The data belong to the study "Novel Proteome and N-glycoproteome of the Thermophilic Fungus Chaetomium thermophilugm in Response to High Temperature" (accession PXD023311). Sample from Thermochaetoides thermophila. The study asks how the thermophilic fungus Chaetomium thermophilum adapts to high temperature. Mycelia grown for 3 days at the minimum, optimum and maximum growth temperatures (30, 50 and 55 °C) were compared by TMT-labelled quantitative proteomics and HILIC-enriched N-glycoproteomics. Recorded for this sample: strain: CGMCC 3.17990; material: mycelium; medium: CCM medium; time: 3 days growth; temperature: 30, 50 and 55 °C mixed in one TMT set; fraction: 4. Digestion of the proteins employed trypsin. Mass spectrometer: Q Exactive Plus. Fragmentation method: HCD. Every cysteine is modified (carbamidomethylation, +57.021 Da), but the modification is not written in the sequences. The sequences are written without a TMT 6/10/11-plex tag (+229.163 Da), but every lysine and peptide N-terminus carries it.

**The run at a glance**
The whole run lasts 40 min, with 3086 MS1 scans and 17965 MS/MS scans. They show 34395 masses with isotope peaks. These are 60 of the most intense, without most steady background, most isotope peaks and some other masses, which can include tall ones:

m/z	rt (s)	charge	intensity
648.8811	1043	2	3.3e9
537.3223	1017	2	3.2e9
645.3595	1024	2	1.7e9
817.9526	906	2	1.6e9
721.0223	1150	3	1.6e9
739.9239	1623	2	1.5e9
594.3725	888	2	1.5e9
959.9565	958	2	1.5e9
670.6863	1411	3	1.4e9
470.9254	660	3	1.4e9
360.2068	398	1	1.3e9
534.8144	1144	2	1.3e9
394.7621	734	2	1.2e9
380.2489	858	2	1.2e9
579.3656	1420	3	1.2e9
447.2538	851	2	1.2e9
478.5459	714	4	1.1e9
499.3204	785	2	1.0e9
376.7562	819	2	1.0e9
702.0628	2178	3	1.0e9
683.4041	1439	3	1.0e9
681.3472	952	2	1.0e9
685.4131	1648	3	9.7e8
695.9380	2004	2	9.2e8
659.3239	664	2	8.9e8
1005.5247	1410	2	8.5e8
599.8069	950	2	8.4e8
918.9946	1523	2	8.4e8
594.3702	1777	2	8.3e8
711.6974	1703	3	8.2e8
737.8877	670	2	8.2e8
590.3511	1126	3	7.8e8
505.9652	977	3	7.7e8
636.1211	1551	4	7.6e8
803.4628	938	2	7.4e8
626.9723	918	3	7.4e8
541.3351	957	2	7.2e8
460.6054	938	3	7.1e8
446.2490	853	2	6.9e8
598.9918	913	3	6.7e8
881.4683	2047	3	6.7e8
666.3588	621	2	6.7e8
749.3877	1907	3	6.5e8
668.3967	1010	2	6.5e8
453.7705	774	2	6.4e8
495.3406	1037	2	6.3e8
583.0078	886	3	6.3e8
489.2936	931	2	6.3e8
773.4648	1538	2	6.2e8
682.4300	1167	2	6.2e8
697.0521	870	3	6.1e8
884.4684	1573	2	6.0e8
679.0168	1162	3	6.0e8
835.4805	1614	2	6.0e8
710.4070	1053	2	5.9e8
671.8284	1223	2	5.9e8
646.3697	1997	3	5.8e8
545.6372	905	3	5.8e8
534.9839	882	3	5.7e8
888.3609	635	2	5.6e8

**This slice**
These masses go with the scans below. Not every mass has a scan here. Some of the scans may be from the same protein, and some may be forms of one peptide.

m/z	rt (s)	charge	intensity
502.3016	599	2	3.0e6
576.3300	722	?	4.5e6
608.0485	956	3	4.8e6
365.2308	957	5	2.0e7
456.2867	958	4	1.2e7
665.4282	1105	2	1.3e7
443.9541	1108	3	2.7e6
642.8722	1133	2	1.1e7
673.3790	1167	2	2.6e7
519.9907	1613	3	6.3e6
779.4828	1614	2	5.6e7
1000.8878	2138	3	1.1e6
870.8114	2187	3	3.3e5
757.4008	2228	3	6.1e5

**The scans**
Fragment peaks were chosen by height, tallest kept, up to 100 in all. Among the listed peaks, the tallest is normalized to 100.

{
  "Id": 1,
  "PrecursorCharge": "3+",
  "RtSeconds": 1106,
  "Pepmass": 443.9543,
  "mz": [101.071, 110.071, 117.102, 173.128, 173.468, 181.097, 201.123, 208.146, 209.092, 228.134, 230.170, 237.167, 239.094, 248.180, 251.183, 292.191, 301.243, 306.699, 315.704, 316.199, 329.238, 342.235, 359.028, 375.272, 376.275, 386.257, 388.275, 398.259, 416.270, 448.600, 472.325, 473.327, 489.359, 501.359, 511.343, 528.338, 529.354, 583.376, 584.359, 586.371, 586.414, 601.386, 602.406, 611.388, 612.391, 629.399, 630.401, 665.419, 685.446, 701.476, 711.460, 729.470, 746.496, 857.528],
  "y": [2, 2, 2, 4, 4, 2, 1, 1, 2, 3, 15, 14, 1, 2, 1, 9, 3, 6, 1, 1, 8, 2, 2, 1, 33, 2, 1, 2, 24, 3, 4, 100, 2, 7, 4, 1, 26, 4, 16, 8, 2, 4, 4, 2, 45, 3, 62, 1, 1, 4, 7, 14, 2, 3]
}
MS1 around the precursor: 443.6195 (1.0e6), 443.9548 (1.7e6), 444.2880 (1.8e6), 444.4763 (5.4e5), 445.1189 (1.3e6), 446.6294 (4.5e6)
Best match: VSITVQPK
P(correct): 99%
Protein: FAD-binding domain-containing protein (CTHT_0033290, G0S5K6, Chaetomium thermophilum)
Ions assigned:
* 101.071 = imm. Q
* 173.128 = internal SI-CO
* 201.123 = internal SI
* 228.134 = internal VQ
* 230.170 = cleaved tag
* 237.167 = y2++
* 301.243 = a1
* 329.238 = b1
* 376.275 = y1
* 388.275 = a2
* 398.259 = b2-H2O
* 416.270 = b2
* 473.327 = y2
* 501.359 = a3
* 511.343 = b3-H2O
* 529.354 = b3
* 583.376 = y3-H2O
* 584.359 = y3-NH3
* 601.386 = y3
* 602.406 = a4
* 612.391 = b4-H2O
* 630.401 = b4
* 701.476 = a5
* 711.460 = b5-H2O
* 729.470 = b5
* 857.528 = b6

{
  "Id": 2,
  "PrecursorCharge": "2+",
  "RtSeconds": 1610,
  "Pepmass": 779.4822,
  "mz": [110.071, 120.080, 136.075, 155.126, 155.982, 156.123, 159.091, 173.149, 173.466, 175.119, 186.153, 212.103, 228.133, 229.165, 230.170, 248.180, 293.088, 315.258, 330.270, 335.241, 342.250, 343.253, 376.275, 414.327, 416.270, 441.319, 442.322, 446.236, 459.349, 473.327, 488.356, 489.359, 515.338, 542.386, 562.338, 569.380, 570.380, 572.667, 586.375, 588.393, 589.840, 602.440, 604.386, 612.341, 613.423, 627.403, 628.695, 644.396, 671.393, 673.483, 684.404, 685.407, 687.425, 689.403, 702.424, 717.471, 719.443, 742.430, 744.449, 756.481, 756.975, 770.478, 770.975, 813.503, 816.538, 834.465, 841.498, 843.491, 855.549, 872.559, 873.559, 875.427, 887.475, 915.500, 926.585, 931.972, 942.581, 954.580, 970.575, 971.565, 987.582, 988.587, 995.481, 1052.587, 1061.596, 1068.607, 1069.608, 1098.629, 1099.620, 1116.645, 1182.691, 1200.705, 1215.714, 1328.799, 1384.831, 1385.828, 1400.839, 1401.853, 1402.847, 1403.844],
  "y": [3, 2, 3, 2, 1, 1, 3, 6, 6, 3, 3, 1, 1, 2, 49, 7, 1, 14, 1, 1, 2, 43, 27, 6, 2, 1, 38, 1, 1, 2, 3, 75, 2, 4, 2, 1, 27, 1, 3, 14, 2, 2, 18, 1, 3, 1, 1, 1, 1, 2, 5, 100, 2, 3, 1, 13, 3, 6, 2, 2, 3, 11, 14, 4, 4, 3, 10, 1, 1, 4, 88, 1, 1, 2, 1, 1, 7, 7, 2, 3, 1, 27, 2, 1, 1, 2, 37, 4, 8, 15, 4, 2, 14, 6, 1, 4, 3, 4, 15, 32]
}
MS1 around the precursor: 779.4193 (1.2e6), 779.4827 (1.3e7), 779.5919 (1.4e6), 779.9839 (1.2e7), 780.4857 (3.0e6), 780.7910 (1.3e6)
Best match: LVQN[Deamidated]GVIDLK
P(correct): 99%
Protein: L-arabinitol 4-dehydrogenase (CTHT_0058340, G0SCT3, Chaetomium thermophilum)
Ions assigned:
* 228.133 = internal VQ
* 230.170 = cleaved tag
* 315.258 = a1
* 343.253 = b1
* 376.275 = y1
* 414.327 = a2
* 442.322 = b2
* 489.359 = y2
* 542.386 = a3
* 570.380 = b3
* 586.375 = y3-H2O
* 604.386 = y3
* 685.407 = b4
* 717.471 = y4
* 742.430 = b5
* 770.478 = prec-H2O++
* 770.975 = prec-NH3++
* 813.503 = a6
* 816.538 = y5
* 841.498 = b6
* 855.549 = y6-H2O
* 873.559 = y6
* 926.585 = a7
* 954.580 = b7
* 970.575 = y7-H2O
* 971.565 = y7-NH3
* 988.587 = y7
* 1052.587 = b8-NH3
* 1069.608 = b8
* 1098.629 = y8-H2O
* 1099.620 = y8-NH3
* 1116.645 = y8
* 1182.691 = b9
* 1215.714 = y9

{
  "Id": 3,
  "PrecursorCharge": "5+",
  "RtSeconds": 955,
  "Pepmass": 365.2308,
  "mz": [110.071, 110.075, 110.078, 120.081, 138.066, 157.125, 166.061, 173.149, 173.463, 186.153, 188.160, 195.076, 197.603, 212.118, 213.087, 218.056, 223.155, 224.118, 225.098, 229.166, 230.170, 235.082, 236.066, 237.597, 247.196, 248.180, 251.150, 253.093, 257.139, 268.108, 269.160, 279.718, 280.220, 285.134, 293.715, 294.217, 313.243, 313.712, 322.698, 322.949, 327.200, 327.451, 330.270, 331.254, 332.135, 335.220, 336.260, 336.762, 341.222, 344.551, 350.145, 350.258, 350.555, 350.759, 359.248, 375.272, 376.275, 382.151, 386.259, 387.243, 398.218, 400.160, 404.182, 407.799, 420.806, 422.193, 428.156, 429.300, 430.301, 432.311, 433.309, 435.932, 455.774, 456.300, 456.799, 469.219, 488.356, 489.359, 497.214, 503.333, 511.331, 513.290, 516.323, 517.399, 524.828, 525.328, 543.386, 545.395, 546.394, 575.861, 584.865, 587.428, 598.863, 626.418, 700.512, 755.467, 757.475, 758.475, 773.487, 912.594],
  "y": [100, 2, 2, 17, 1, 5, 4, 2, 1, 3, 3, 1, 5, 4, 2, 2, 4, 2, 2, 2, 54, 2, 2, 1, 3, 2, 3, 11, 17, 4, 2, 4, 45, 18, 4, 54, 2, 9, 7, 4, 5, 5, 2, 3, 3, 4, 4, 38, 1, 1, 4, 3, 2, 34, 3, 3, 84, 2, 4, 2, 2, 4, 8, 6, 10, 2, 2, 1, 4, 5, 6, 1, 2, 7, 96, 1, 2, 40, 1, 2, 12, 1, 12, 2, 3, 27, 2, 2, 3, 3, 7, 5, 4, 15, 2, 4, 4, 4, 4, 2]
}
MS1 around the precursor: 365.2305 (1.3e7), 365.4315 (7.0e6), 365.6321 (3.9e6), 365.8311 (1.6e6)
Best match: KLPDHFHLK
P(correct): 99%
Protein: Uncharacterized protein (CTHT_0069900, G0SHG1, Chaetomium thermophilum)
Ions assigned:
* 110.071 = imm. H
* 120.081 = imm. F
* 213.087 = internal PD
* 223.155 = internal HL-CO
* 225.098 = internal DH-CO
* 230.170 = cleaved tag
* 251.150 = internal HL
* 253.093 = internal DH
* 257.139 = internal HF-CO
* 285.134 = internal HF
* 294.217 = b1++
* 313.712 = y3++
* 350.145 = internal PDH
* 350.555 = b5+++
* 350.759 = b2++
* 359.248 = y1-NH3
* 376.275 = y1
* 387.243 = y4++
* 398.218 = internal FHL
* 400.160 = internal DHF
* 422.193 = internal HFH
* 455.774 = y5++
* 456.799 = b4++
* 489.359 = y2
* 497.214 = internal PDHF
* 513.290 = y6++
* 516.323 = b5-H2O++
* 525.328 = b5++
* 587.428 = b1
* 598.863 = b6++
* 626.418 = y3
* 700.512 = b2
* 773.487 = y4
* 912.594 = b4

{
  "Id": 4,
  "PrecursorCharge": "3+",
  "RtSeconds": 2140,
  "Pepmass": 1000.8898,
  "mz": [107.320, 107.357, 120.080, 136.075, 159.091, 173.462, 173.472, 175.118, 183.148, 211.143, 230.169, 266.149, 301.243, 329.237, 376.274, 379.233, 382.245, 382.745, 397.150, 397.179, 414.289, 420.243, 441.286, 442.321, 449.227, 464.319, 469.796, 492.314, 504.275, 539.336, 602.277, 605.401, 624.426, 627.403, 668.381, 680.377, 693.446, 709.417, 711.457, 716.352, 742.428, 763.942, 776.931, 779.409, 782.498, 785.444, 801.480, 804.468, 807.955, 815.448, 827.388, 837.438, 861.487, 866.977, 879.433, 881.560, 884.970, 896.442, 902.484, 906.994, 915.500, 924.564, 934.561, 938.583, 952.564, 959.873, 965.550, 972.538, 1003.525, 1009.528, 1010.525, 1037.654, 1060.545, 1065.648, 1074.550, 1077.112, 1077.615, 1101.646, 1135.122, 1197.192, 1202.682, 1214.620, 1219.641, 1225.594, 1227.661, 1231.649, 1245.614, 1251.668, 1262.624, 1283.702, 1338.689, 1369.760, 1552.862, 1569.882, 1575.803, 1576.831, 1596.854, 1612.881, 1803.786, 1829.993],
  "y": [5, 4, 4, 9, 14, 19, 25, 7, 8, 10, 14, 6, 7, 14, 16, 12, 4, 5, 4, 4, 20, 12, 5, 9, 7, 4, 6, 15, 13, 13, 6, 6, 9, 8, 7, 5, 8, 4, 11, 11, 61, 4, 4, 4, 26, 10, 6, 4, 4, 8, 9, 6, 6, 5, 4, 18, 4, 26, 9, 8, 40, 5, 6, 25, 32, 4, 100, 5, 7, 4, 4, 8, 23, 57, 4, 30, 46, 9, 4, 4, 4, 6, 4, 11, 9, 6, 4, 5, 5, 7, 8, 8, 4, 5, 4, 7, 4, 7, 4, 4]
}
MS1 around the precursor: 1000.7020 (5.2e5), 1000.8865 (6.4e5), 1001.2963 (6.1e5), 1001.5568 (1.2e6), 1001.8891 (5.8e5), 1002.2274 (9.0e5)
Best match: no confident match

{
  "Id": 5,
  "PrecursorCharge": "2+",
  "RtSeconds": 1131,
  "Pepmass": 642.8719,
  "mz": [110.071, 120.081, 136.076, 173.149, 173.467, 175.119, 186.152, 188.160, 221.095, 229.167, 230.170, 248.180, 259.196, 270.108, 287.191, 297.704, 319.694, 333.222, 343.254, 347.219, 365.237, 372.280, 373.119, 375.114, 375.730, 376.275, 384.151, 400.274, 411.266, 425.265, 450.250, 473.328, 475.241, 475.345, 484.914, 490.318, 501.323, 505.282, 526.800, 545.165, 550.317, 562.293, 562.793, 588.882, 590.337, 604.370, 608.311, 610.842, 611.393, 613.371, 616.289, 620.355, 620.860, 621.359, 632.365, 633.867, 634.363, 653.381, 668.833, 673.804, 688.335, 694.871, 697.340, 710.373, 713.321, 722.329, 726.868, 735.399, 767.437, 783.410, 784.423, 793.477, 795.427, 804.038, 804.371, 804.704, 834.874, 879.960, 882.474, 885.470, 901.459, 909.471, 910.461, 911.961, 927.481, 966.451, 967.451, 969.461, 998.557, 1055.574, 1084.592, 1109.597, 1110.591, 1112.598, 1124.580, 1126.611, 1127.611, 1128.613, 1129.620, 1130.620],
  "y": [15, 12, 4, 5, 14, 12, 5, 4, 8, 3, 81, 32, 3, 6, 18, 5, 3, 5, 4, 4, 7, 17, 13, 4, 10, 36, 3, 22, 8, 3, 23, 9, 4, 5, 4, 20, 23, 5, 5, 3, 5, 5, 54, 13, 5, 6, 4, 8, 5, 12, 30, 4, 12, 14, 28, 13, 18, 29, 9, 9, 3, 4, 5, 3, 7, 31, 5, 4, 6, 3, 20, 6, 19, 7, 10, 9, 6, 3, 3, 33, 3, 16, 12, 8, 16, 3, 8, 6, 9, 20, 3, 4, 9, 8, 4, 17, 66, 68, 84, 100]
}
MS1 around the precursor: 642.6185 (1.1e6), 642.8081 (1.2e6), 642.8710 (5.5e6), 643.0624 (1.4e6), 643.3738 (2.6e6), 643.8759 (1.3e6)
Best match: GLTMYNK
P(correct): 99%
Protein: Uncharacterized protein (CTHT_0069900, G0SHG1, Chaetomium thermophilum)
Ions assigned:
* 136.076 = imm. Y
* 230.170 = cleaved tag
* 259.196 = a1
* 287.191 = b1
* 372.280 = a2
* 376.275 = y1
* 400.274 = b2
* 473.328 = a3
* 490.318 = y2
* 501.323 = b3
* 604.370 = a4
* 632.365 = b4
* 633.867 = prec-H2O++
* 634.363 = prec-NH3++
* 653.381 = y3
* 767.437 = a5
* 784.423 = y4
* 795.427 = b5
* 885.470 = y5
* 909.471 = b6
* 998.557 = y6

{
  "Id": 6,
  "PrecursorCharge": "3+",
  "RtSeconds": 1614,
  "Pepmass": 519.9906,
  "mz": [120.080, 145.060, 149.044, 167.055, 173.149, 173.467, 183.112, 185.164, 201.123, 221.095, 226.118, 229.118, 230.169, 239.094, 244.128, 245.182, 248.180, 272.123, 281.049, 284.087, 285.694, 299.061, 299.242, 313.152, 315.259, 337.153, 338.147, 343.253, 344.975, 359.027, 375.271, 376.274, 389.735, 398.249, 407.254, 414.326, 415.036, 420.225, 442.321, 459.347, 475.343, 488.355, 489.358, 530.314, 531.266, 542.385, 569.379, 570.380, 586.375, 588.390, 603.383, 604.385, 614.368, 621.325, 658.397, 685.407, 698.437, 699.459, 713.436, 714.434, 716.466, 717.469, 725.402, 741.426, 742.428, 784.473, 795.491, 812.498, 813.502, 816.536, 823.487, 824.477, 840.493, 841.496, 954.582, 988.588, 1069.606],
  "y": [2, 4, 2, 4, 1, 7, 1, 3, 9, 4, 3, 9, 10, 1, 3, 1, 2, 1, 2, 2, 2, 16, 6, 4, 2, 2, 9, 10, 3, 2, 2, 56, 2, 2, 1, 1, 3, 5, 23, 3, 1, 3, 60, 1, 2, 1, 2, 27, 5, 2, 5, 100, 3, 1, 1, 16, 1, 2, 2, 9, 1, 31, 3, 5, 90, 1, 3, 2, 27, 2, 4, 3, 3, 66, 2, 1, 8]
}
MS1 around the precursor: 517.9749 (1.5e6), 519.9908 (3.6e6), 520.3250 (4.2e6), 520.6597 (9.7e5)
The same neutral mass as scan 2, at another charge and at about the same time. Recurring here: scan 2's b7, b8, y1, y2, y3, y4, y5 and y7.
Best match: LVQN[Deamidated]GVIDLK
P(correct): 99%
Protein: L-arabinitol 4-dehydrogenase (CTHT_0058340, G0SCT3, Chaetomium thermophilum)
Ions assigned:
* 201.123 = internal ID-CO
* 229.118 = internal ID
* 230.169 = cleaved tag
* 245.182 = y2++
* 272.123 = internal N[Deamidated]GV
* 315.259 = a1
* 343.253 = b1
* 376.274 = y1
* 414.326 = a2
* 442.321 = b2
* 489.358 = y2
* 542.385 = a3
* 570.380 = b3
* 586.375 = y3-H2O
* 604.385 = y3
* 685.407 = b4
* 699.459 = y4-H2O
* 714.434 = a5
* 717.469 = y4
* 725.402 = b5-NH3
* 742.428 = b5
* 813.502 = a6
* 816.536 = y5
* 823.487 = b6-H2O
* 841.496 = b6
* 954.582 = b7
* 988.588 = y7
* 1069.606 = b8

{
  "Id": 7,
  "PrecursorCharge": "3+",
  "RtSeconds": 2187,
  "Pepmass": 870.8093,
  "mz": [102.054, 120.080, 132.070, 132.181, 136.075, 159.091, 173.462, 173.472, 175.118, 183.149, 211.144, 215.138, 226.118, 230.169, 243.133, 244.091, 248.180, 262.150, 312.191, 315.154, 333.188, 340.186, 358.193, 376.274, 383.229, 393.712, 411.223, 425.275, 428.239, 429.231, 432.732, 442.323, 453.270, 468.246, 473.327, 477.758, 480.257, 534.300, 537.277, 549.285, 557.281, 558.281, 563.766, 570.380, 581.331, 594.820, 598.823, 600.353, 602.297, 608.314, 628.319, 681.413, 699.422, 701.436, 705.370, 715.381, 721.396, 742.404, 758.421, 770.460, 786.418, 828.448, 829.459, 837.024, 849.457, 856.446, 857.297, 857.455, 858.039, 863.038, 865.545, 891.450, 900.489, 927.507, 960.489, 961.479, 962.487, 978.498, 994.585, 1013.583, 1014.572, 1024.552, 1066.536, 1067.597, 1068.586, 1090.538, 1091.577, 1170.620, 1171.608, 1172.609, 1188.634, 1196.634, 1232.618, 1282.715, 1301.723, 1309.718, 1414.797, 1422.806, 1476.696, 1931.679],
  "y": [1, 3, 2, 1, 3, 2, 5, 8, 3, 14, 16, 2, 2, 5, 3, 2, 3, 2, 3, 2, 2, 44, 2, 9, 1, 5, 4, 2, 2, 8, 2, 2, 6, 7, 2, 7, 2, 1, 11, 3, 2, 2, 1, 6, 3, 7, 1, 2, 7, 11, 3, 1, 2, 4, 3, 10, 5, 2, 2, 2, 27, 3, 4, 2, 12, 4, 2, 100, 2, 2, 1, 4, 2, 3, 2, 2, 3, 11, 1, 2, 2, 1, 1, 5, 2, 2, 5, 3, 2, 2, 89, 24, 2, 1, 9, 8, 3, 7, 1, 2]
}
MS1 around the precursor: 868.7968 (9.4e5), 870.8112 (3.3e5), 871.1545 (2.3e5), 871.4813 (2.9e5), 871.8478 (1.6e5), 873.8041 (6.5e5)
Best match: EQN[Deamidated]LAAPLEILPLEQIAGFASR
P(correct): 65%
Competing matches: EQ[Deamidated]NLAAPLEILPLEQIAGFASR (20%)
The doubt is over which residue is modified.
Protein: ABM domain-containing protein (CTHT_0020870, G0S3F9, Chaetomium thermophilum)
Ions assigned (top candidate):
* 102.054 = imm. E
* 120.080 = imm. F
* 175.118 = y1
* 183.149 = internal PL-CO
* 211.144 = internal PL
* 215.138 = internal LE-CO
* 230.169 = cleaved tag
* 243.133 = internal LE
* 244.091 = internal QN[Deamidated]
* 262.150 = y2
* 333.188 = y3
* 340.186 = internal PLE
* 411.223 = internal APLE
* 453.270 = internal PLEI
* 468.246 = internal PLEQ
* 480.257 = y4
* 537.277 = y5
* 581.331 = internal PLEQI
* 594.820 = y11++
* 602.297 = b3
* 608.314 = y6
* 715.381 = b4
* 721.396 = y7
* 758.421 = a5
* 786.418 = b5
* 829.459 = a6
* 849.457 = y8
* 857.455 = b6
* 960.489 = y9-H2O
* 961.479 = y9-NH3
* 978.498 = y9
* 1067.597 = b8
* 1091.577 = y10
* 1170.620 = y11-H2O
* 1171.608 = y11-NH3
* 1172.609 = y11-NH3 iso1
* 1188.634 = y11
* 1196.634 = b9
* 1301.723 = y12
* 1309.718 = b10
* 1414.797 = y13
* 1422.806 = b11

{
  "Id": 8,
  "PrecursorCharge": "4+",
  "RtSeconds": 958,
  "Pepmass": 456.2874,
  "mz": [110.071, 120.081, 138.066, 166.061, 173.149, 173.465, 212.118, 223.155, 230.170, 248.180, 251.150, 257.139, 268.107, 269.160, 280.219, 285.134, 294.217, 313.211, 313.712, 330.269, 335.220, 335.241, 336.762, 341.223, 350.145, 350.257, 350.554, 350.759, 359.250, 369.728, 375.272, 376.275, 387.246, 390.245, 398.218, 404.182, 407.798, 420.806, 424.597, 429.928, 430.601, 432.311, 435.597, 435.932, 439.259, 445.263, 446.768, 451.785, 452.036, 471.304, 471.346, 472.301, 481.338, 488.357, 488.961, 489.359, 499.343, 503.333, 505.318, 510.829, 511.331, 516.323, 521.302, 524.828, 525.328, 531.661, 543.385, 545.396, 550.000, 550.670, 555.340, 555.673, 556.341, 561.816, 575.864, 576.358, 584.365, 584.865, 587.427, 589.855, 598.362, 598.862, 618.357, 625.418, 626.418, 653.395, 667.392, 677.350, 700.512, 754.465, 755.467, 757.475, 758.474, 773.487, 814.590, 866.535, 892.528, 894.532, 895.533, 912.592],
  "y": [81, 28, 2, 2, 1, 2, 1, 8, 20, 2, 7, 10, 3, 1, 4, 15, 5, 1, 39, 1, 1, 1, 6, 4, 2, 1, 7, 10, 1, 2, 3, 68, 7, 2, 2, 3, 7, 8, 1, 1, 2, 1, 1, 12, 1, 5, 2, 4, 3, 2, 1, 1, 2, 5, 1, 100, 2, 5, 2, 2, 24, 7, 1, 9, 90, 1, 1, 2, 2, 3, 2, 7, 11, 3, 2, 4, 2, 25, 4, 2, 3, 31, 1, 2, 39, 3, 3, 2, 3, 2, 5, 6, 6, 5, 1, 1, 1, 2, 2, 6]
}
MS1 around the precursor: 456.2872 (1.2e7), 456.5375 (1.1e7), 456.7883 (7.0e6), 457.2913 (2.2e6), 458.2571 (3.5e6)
The same neutral mass as scan 3, in a different charge state and at about the same time. The peaks in common include scan 3's b5+++, b6++, y1, y2, y3, y3++, y4 and y4++.
Best match: KLPDHFHLK
P(correct): 99%
Protein: Uncharacterized protein (CTHT_0069900, G0SHG1, Chaetomium thermophilum)
Ions assigned:
* 110.071 = imm. H
* 120.081 = imm. F
* 223.155 = internal HL-CO
* 230.170 = cleaved tag
* 251.150 = internal HL
* 257.139 = internal HF-CO
* 285.134 = internal HF
* 294.217 = b1++
* 313.712 = y3++
* 350.145 = internal PDH
* 350.554 = b5+++
* 350.759 = b2++
* 359.250 = y1-NH3
* 376.275 = y1
* 387.246 = y4++
* 398.218 = internal FHL
* 445.263 = b7+++
* 451.785 = prec-H2O++++
* 452.036 = prec-NH3++++
* 471.346 = y2-H2O
* 489.359 = y2
* 516.323 = b5-H2O++
* 525.328 = b5++
* 561.816 = y7++
* 587.427 = b1
* 589.855 = b6-H2O++
* 598.862 = b6++
* 618.357 = y8++
* 626.418 = y3
* 667.392 = b7++
* 700.512 = b2
* 773.487 = y4
* 912.592 = b4

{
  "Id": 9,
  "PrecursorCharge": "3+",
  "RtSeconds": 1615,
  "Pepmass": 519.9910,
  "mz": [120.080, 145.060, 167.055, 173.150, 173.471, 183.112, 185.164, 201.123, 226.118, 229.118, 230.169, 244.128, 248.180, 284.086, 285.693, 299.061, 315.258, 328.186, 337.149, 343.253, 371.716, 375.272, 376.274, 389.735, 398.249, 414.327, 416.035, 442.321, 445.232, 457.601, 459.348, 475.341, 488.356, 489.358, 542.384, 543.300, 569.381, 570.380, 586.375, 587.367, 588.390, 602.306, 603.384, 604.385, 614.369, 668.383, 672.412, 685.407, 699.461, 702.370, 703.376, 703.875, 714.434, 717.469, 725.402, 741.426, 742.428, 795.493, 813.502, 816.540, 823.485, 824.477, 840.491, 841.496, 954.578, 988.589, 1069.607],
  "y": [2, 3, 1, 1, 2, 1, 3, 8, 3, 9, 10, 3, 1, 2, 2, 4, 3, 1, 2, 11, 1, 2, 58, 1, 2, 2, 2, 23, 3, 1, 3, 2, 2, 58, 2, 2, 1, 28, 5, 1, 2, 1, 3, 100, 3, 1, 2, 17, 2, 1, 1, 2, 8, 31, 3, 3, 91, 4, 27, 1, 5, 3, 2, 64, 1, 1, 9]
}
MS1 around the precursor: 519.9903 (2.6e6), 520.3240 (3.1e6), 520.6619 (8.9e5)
Same precursor as scan 6 and at about the same time. Shared peaks include that scan's b7, b8, y1, y2, y3, y4, y5 and y7.
Best match: LVQN[Deamidated]GVIDLK
P(correct): 99%
Protein: L-arabinitol 4-dehydrogenase (CTHT_0058340, G0SCT3, Chaetomium thermophilum)
Ions assigned:
* 201.123 = internal ID-CO
* 229.118 = internal ID
* 230.169 = cleaved tag
* 315.258 = a1
* 328.186 = internal VID
* 343.253 = b1
* 376.274 = y1
* 414.327 = a2
* 442.321 = b2
* 489.358 = y2
* 542.384 = a3
* 570.380 = b3
* 586.375 = y3-H2O
* 604.385 = y3
* 668.383 = b4-NH3
* 685.407 = b4
* 699.461 = y4-H2O
* 714.434 = a5
* 717.469 = y4
* 725.402 = b5-NH3
* 742.428 = b5
* 813.502 = a6
* 816.540 = y5
* 823.485 = b6-H2O
* 824.477 = b6-NH3
* 841.496 = b6
* 954.578 = b7
* 988.589 = y7
* 1069.607 = b8

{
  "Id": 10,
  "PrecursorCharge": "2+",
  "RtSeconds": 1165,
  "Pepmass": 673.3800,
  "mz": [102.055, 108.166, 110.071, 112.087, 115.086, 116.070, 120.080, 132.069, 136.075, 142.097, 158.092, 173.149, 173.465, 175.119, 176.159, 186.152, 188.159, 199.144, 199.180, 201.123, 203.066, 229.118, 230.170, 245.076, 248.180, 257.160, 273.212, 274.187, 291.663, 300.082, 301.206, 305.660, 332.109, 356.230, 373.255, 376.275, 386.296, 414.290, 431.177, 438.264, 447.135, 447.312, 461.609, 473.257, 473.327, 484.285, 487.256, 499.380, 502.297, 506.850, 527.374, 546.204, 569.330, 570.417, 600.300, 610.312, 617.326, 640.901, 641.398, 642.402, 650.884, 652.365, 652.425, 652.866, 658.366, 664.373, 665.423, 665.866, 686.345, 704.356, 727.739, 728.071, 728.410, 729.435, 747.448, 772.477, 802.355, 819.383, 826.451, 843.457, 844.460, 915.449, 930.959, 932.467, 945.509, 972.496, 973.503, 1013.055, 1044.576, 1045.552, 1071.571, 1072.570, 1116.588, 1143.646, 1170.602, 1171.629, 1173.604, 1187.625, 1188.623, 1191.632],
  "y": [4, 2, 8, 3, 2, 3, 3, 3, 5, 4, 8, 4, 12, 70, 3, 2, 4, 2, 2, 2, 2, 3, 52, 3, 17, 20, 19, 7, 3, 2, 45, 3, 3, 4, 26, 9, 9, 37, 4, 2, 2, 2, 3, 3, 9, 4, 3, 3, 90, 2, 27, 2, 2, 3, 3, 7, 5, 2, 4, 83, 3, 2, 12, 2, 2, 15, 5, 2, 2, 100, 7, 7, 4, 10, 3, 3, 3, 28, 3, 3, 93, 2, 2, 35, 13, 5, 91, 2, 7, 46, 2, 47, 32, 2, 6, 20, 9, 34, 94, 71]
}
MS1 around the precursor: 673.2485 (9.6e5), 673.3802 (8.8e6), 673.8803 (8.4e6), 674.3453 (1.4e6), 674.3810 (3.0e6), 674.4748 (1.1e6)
Best match: ALIDSDEVVR
P(correct): 99%
Protein: FAD-binding domain-containing protein (CTHT_0033290, G0S5K6, Chaetomium thermophilum)
Ions assigned:
* 102.055 = imm. E
* 112.087 = imm. R-NH3
* 158.092 = y1-NH3
* 175.119 = y1
* 199.144 = internal VV
* 201.123 = internal ID-CO
* 203.066 = internal DS
* 229.118 = internal ID
* 230.170 = cleaved tag
* 245.076 = internal DE
* 257.160 = y2-NH3
* 273.212 = a1
* 274.187 = y2
* 301.206 = b1
* 332.109 = internal SDE
* 356.230 = y3-NH3
* 373.255 = y3
* 386.296 = a2
* 414.290 = b2
* 431.177 = internal IDSD
* 447.135 = internal DSDE
* 484.285 = y4-H2O
* 499.380 = a3
* 502.297 = y4
* 527.374 = b3
* 600.300 = y5-NH3
* 617.326 = y5
* 642.402 = b4
* 664.373 = prec-H2O++
* 686.345 = y6-H2O
* 704.356 = y6
* 729.435 = b5
* 802.355 = y7-NH3
* 819.383 = y7
* 826.451 = b6-H2O
* 844.460 = b6
* 915.449 = y8-NH3
* 932.467 = y8
* 945.509 = a7
* 973.503 = b7
* 1044.576 = a8
* 1045.552 = y9
* 1072.570 = b8
* 1143.646 = a9
* 1171.629 = b9

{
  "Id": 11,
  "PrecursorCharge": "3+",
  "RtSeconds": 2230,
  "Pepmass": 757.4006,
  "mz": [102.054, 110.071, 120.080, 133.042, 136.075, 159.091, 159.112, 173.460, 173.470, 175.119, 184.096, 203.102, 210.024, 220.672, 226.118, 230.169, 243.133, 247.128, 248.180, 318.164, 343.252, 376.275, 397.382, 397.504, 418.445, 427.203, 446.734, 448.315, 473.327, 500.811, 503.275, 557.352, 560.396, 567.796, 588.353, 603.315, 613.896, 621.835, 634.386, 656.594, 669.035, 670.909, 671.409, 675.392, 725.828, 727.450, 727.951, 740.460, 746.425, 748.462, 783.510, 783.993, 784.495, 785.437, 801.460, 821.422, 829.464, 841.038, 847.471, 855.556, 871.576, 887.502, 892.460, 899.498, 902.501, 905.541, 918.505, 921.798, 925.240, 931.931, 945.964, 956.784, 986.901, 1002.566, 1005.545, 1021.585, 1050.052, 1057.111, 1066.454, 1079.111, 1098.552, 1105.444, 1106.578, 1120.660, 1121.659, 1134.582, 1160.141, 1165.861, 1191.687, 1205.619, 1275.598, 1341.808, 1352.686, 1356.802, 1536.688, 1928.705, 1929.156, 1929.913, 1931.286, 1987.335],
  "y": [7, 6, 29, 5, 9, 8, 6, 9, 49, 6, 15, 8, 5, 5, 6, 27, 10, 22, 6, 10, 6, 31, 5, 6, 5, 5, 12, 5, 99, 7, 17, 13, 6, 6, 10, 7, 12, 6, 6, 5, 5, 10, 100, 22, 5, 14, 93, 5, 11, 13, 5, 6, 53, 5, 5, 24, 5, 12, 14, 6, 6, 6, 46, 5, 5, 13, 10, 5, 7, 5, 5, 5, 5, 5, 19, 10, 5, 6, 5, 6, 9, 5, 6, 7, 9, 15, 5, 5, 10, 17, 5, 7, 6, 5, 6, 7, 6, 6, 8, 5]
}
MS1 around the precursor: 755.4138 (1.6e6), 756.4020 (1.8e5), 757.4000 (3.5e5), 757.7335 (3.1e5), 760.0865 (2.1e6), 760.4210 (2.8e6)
Best match: FSLEDALQ[Deamidated]AFATASDPK
P(correct): 99%
Protein: L-arabinitol 4-dehydrogenase (CTHT_0058340, G0SCT3, Chaetomium thermophilum)
Ions assigned:
* 102.054 = imm. E
* 120.080 = imm. F
* 230.169 = cleaved tag
* 376.275 = y1
* 473.327 = y2
* 588.353 = y3
* 675.392 = y4
* 746.425 = y5
* 821.422 = b5
* 829.464 = y6-H2O
* 847.471 = y6
* 892.460 = b6
* 918.505 = y7
* 1005.545 = b7
* 1134.582 = b8
* 1205.619 = b9
* 1352.686 = b10

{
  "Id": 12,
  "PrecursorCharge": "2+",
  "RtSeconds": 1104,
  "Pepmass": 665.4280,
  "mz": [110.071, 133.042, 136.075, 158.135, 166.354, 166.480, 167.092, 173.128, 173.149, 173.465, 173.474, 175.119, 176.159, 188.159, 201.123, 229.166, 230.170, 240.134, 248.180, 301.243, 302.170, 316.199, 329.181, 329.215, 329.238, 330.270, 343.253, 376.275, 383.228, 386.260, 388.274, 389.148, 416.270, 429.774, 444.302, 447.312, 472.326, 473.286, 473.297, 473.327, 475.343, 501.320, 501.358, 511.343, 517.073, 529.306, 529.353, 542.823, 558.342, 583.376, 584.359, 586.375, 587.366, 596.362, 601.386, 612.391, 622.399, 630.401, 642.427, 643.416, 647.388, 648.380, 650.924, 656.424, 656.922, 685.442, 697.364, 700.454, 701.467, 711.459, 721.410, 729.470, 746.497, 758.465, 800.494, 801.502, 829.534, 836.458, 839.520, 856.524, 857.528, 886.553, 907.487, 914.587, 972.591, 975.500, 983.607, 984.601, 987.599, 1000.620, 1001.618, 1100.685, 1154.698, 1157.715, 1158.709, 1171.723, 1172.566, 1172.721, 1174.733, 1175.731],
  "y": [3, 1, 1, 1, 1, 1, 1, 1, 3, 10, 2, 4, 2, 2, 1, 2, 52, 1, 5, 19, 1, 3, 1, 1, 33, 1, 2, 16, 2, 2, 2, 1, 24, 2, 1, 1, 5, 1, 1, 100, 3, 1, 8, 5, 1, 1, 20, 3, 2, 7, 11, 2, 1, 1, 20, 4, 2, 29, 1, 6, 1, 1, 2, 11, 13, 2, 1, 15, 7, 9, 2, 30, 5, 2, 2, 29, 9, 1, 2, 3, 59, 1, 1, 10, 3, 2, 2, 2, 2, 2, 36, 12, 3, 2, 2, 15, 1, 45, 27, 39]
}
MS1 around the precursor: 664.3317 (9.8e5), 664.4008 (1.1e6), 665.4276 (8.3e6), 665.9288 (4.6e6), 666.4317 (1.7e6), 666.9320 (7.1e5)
Same neutral mass as scan 1, in a different charge state and at about the same time. The peaks in common include that scan's b2, b3, b4, b5, b6, y1, y2 and y3.
Best match: VSITVQPK
P(correct): 99%
Protein: FAD-binding domain-containing protein (CTHT_0033290, G0S5K6, Chaetomium thermophilum)
Ions assigned:
* 173.128 = internal SI-CO
* 201.123 = internal SI
* 230.170 = cleaved tag
* 301.243 = a1
* 302.170 = internal SIT
* 329.181 = internal TVQ
* 329.238 = b1
* 376.275 = y1
* 388.274 = a2
* 416.270 = b2
* 473.327 = y2
* 501.358 = a3
* 511.343 = b3-H2O
* 529.353 = b3
* 583.376 = y3-H2O
* 584.359 = y3-NH3
* 601.386 = y3
* 612.391 = b4-H2O
* 630.401 = b4
* 656.424 = prec-H2O++
* 656.922 = prec-H2O++ iso1
* 700.454 = y4
* 711.459 = b5-H2O
* 729.470 = b5
* 801.502 = y5
* 829.534 = a6
* 839.520 = b6-H2O
* 857.528 = b6
* 914.587 = y6
* 983.607 = y7-H2O
* 1001.618 = y7

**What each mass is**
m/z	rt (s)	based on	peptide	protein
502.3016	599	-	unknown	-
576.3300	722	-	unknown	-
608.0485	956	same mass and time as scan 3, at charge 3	KLPDHFHLK	Uncharacterized protein (G0SHG1)
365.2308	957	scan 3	KLPDHFHLK	Uncharacterized protein (G0SHG1)
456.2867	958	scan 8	KLPDHFHLK	Uncharacterized protein (G0SHG1)
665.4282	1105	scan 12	VSITVQPK	FAD-binding domain-containing protein (G0S5K6)
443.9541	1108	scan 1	VSITVQPK	FAD-binding domain-containing protein (G0S5K6)
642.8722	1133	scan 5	GLTMYNK	Uncharacterized protein (G0SHG1)
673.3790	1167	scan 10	ALIDSDEVVR	FAD-binding domain-containing protein (G0S5K6)
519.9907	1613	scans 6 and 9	LVQN[Deamidated]GVIDLK	L-arabinitol 4-dehydrogenase (G0SCT3)
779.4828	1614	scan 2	LVQN[Deamidated]GVIDLK	L-arabinitol 4-dehydrogenase (G0SCT3)
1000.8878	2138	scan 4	unknown	-
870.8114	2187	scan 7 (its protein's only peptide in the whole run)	EQN[Deamidated]LAAPLEILPLEQIAGFASR (site uncertain)	ABM domain-containing protein (G0S3F9) (rests on one peptide)
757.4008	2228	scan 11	FSLEDALQ[Deamidated]AFATASDPK	L-arabinitol 4-dehydrogenase (G0SCT3)

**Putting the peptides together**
- Scans 1, 10 and 12: 2 peptides of FAD-binding domain-containing protein (CTHT_0033290, G0S5K6, Chaetomium thermophilum). These scans cover residues 145-152 and 213-222 of its 443 residues.
- Scans 2, 6, 9 and 11: 2 peptides of L-arabinitol 4-dehydrogenase (CTHT_0058340, G0SCT3, Chaetomium thermophilum). These scans cover residues 337-346 and 353-369 of its 381 residues.
- Scans 3, 5 and 8: 2 peptides of Uncharacterized protein (CTHT_0069900, G0SHG1, Chaetomium thermophilum). These scans cover residues 150-158 and 371-377 of its 394 residues.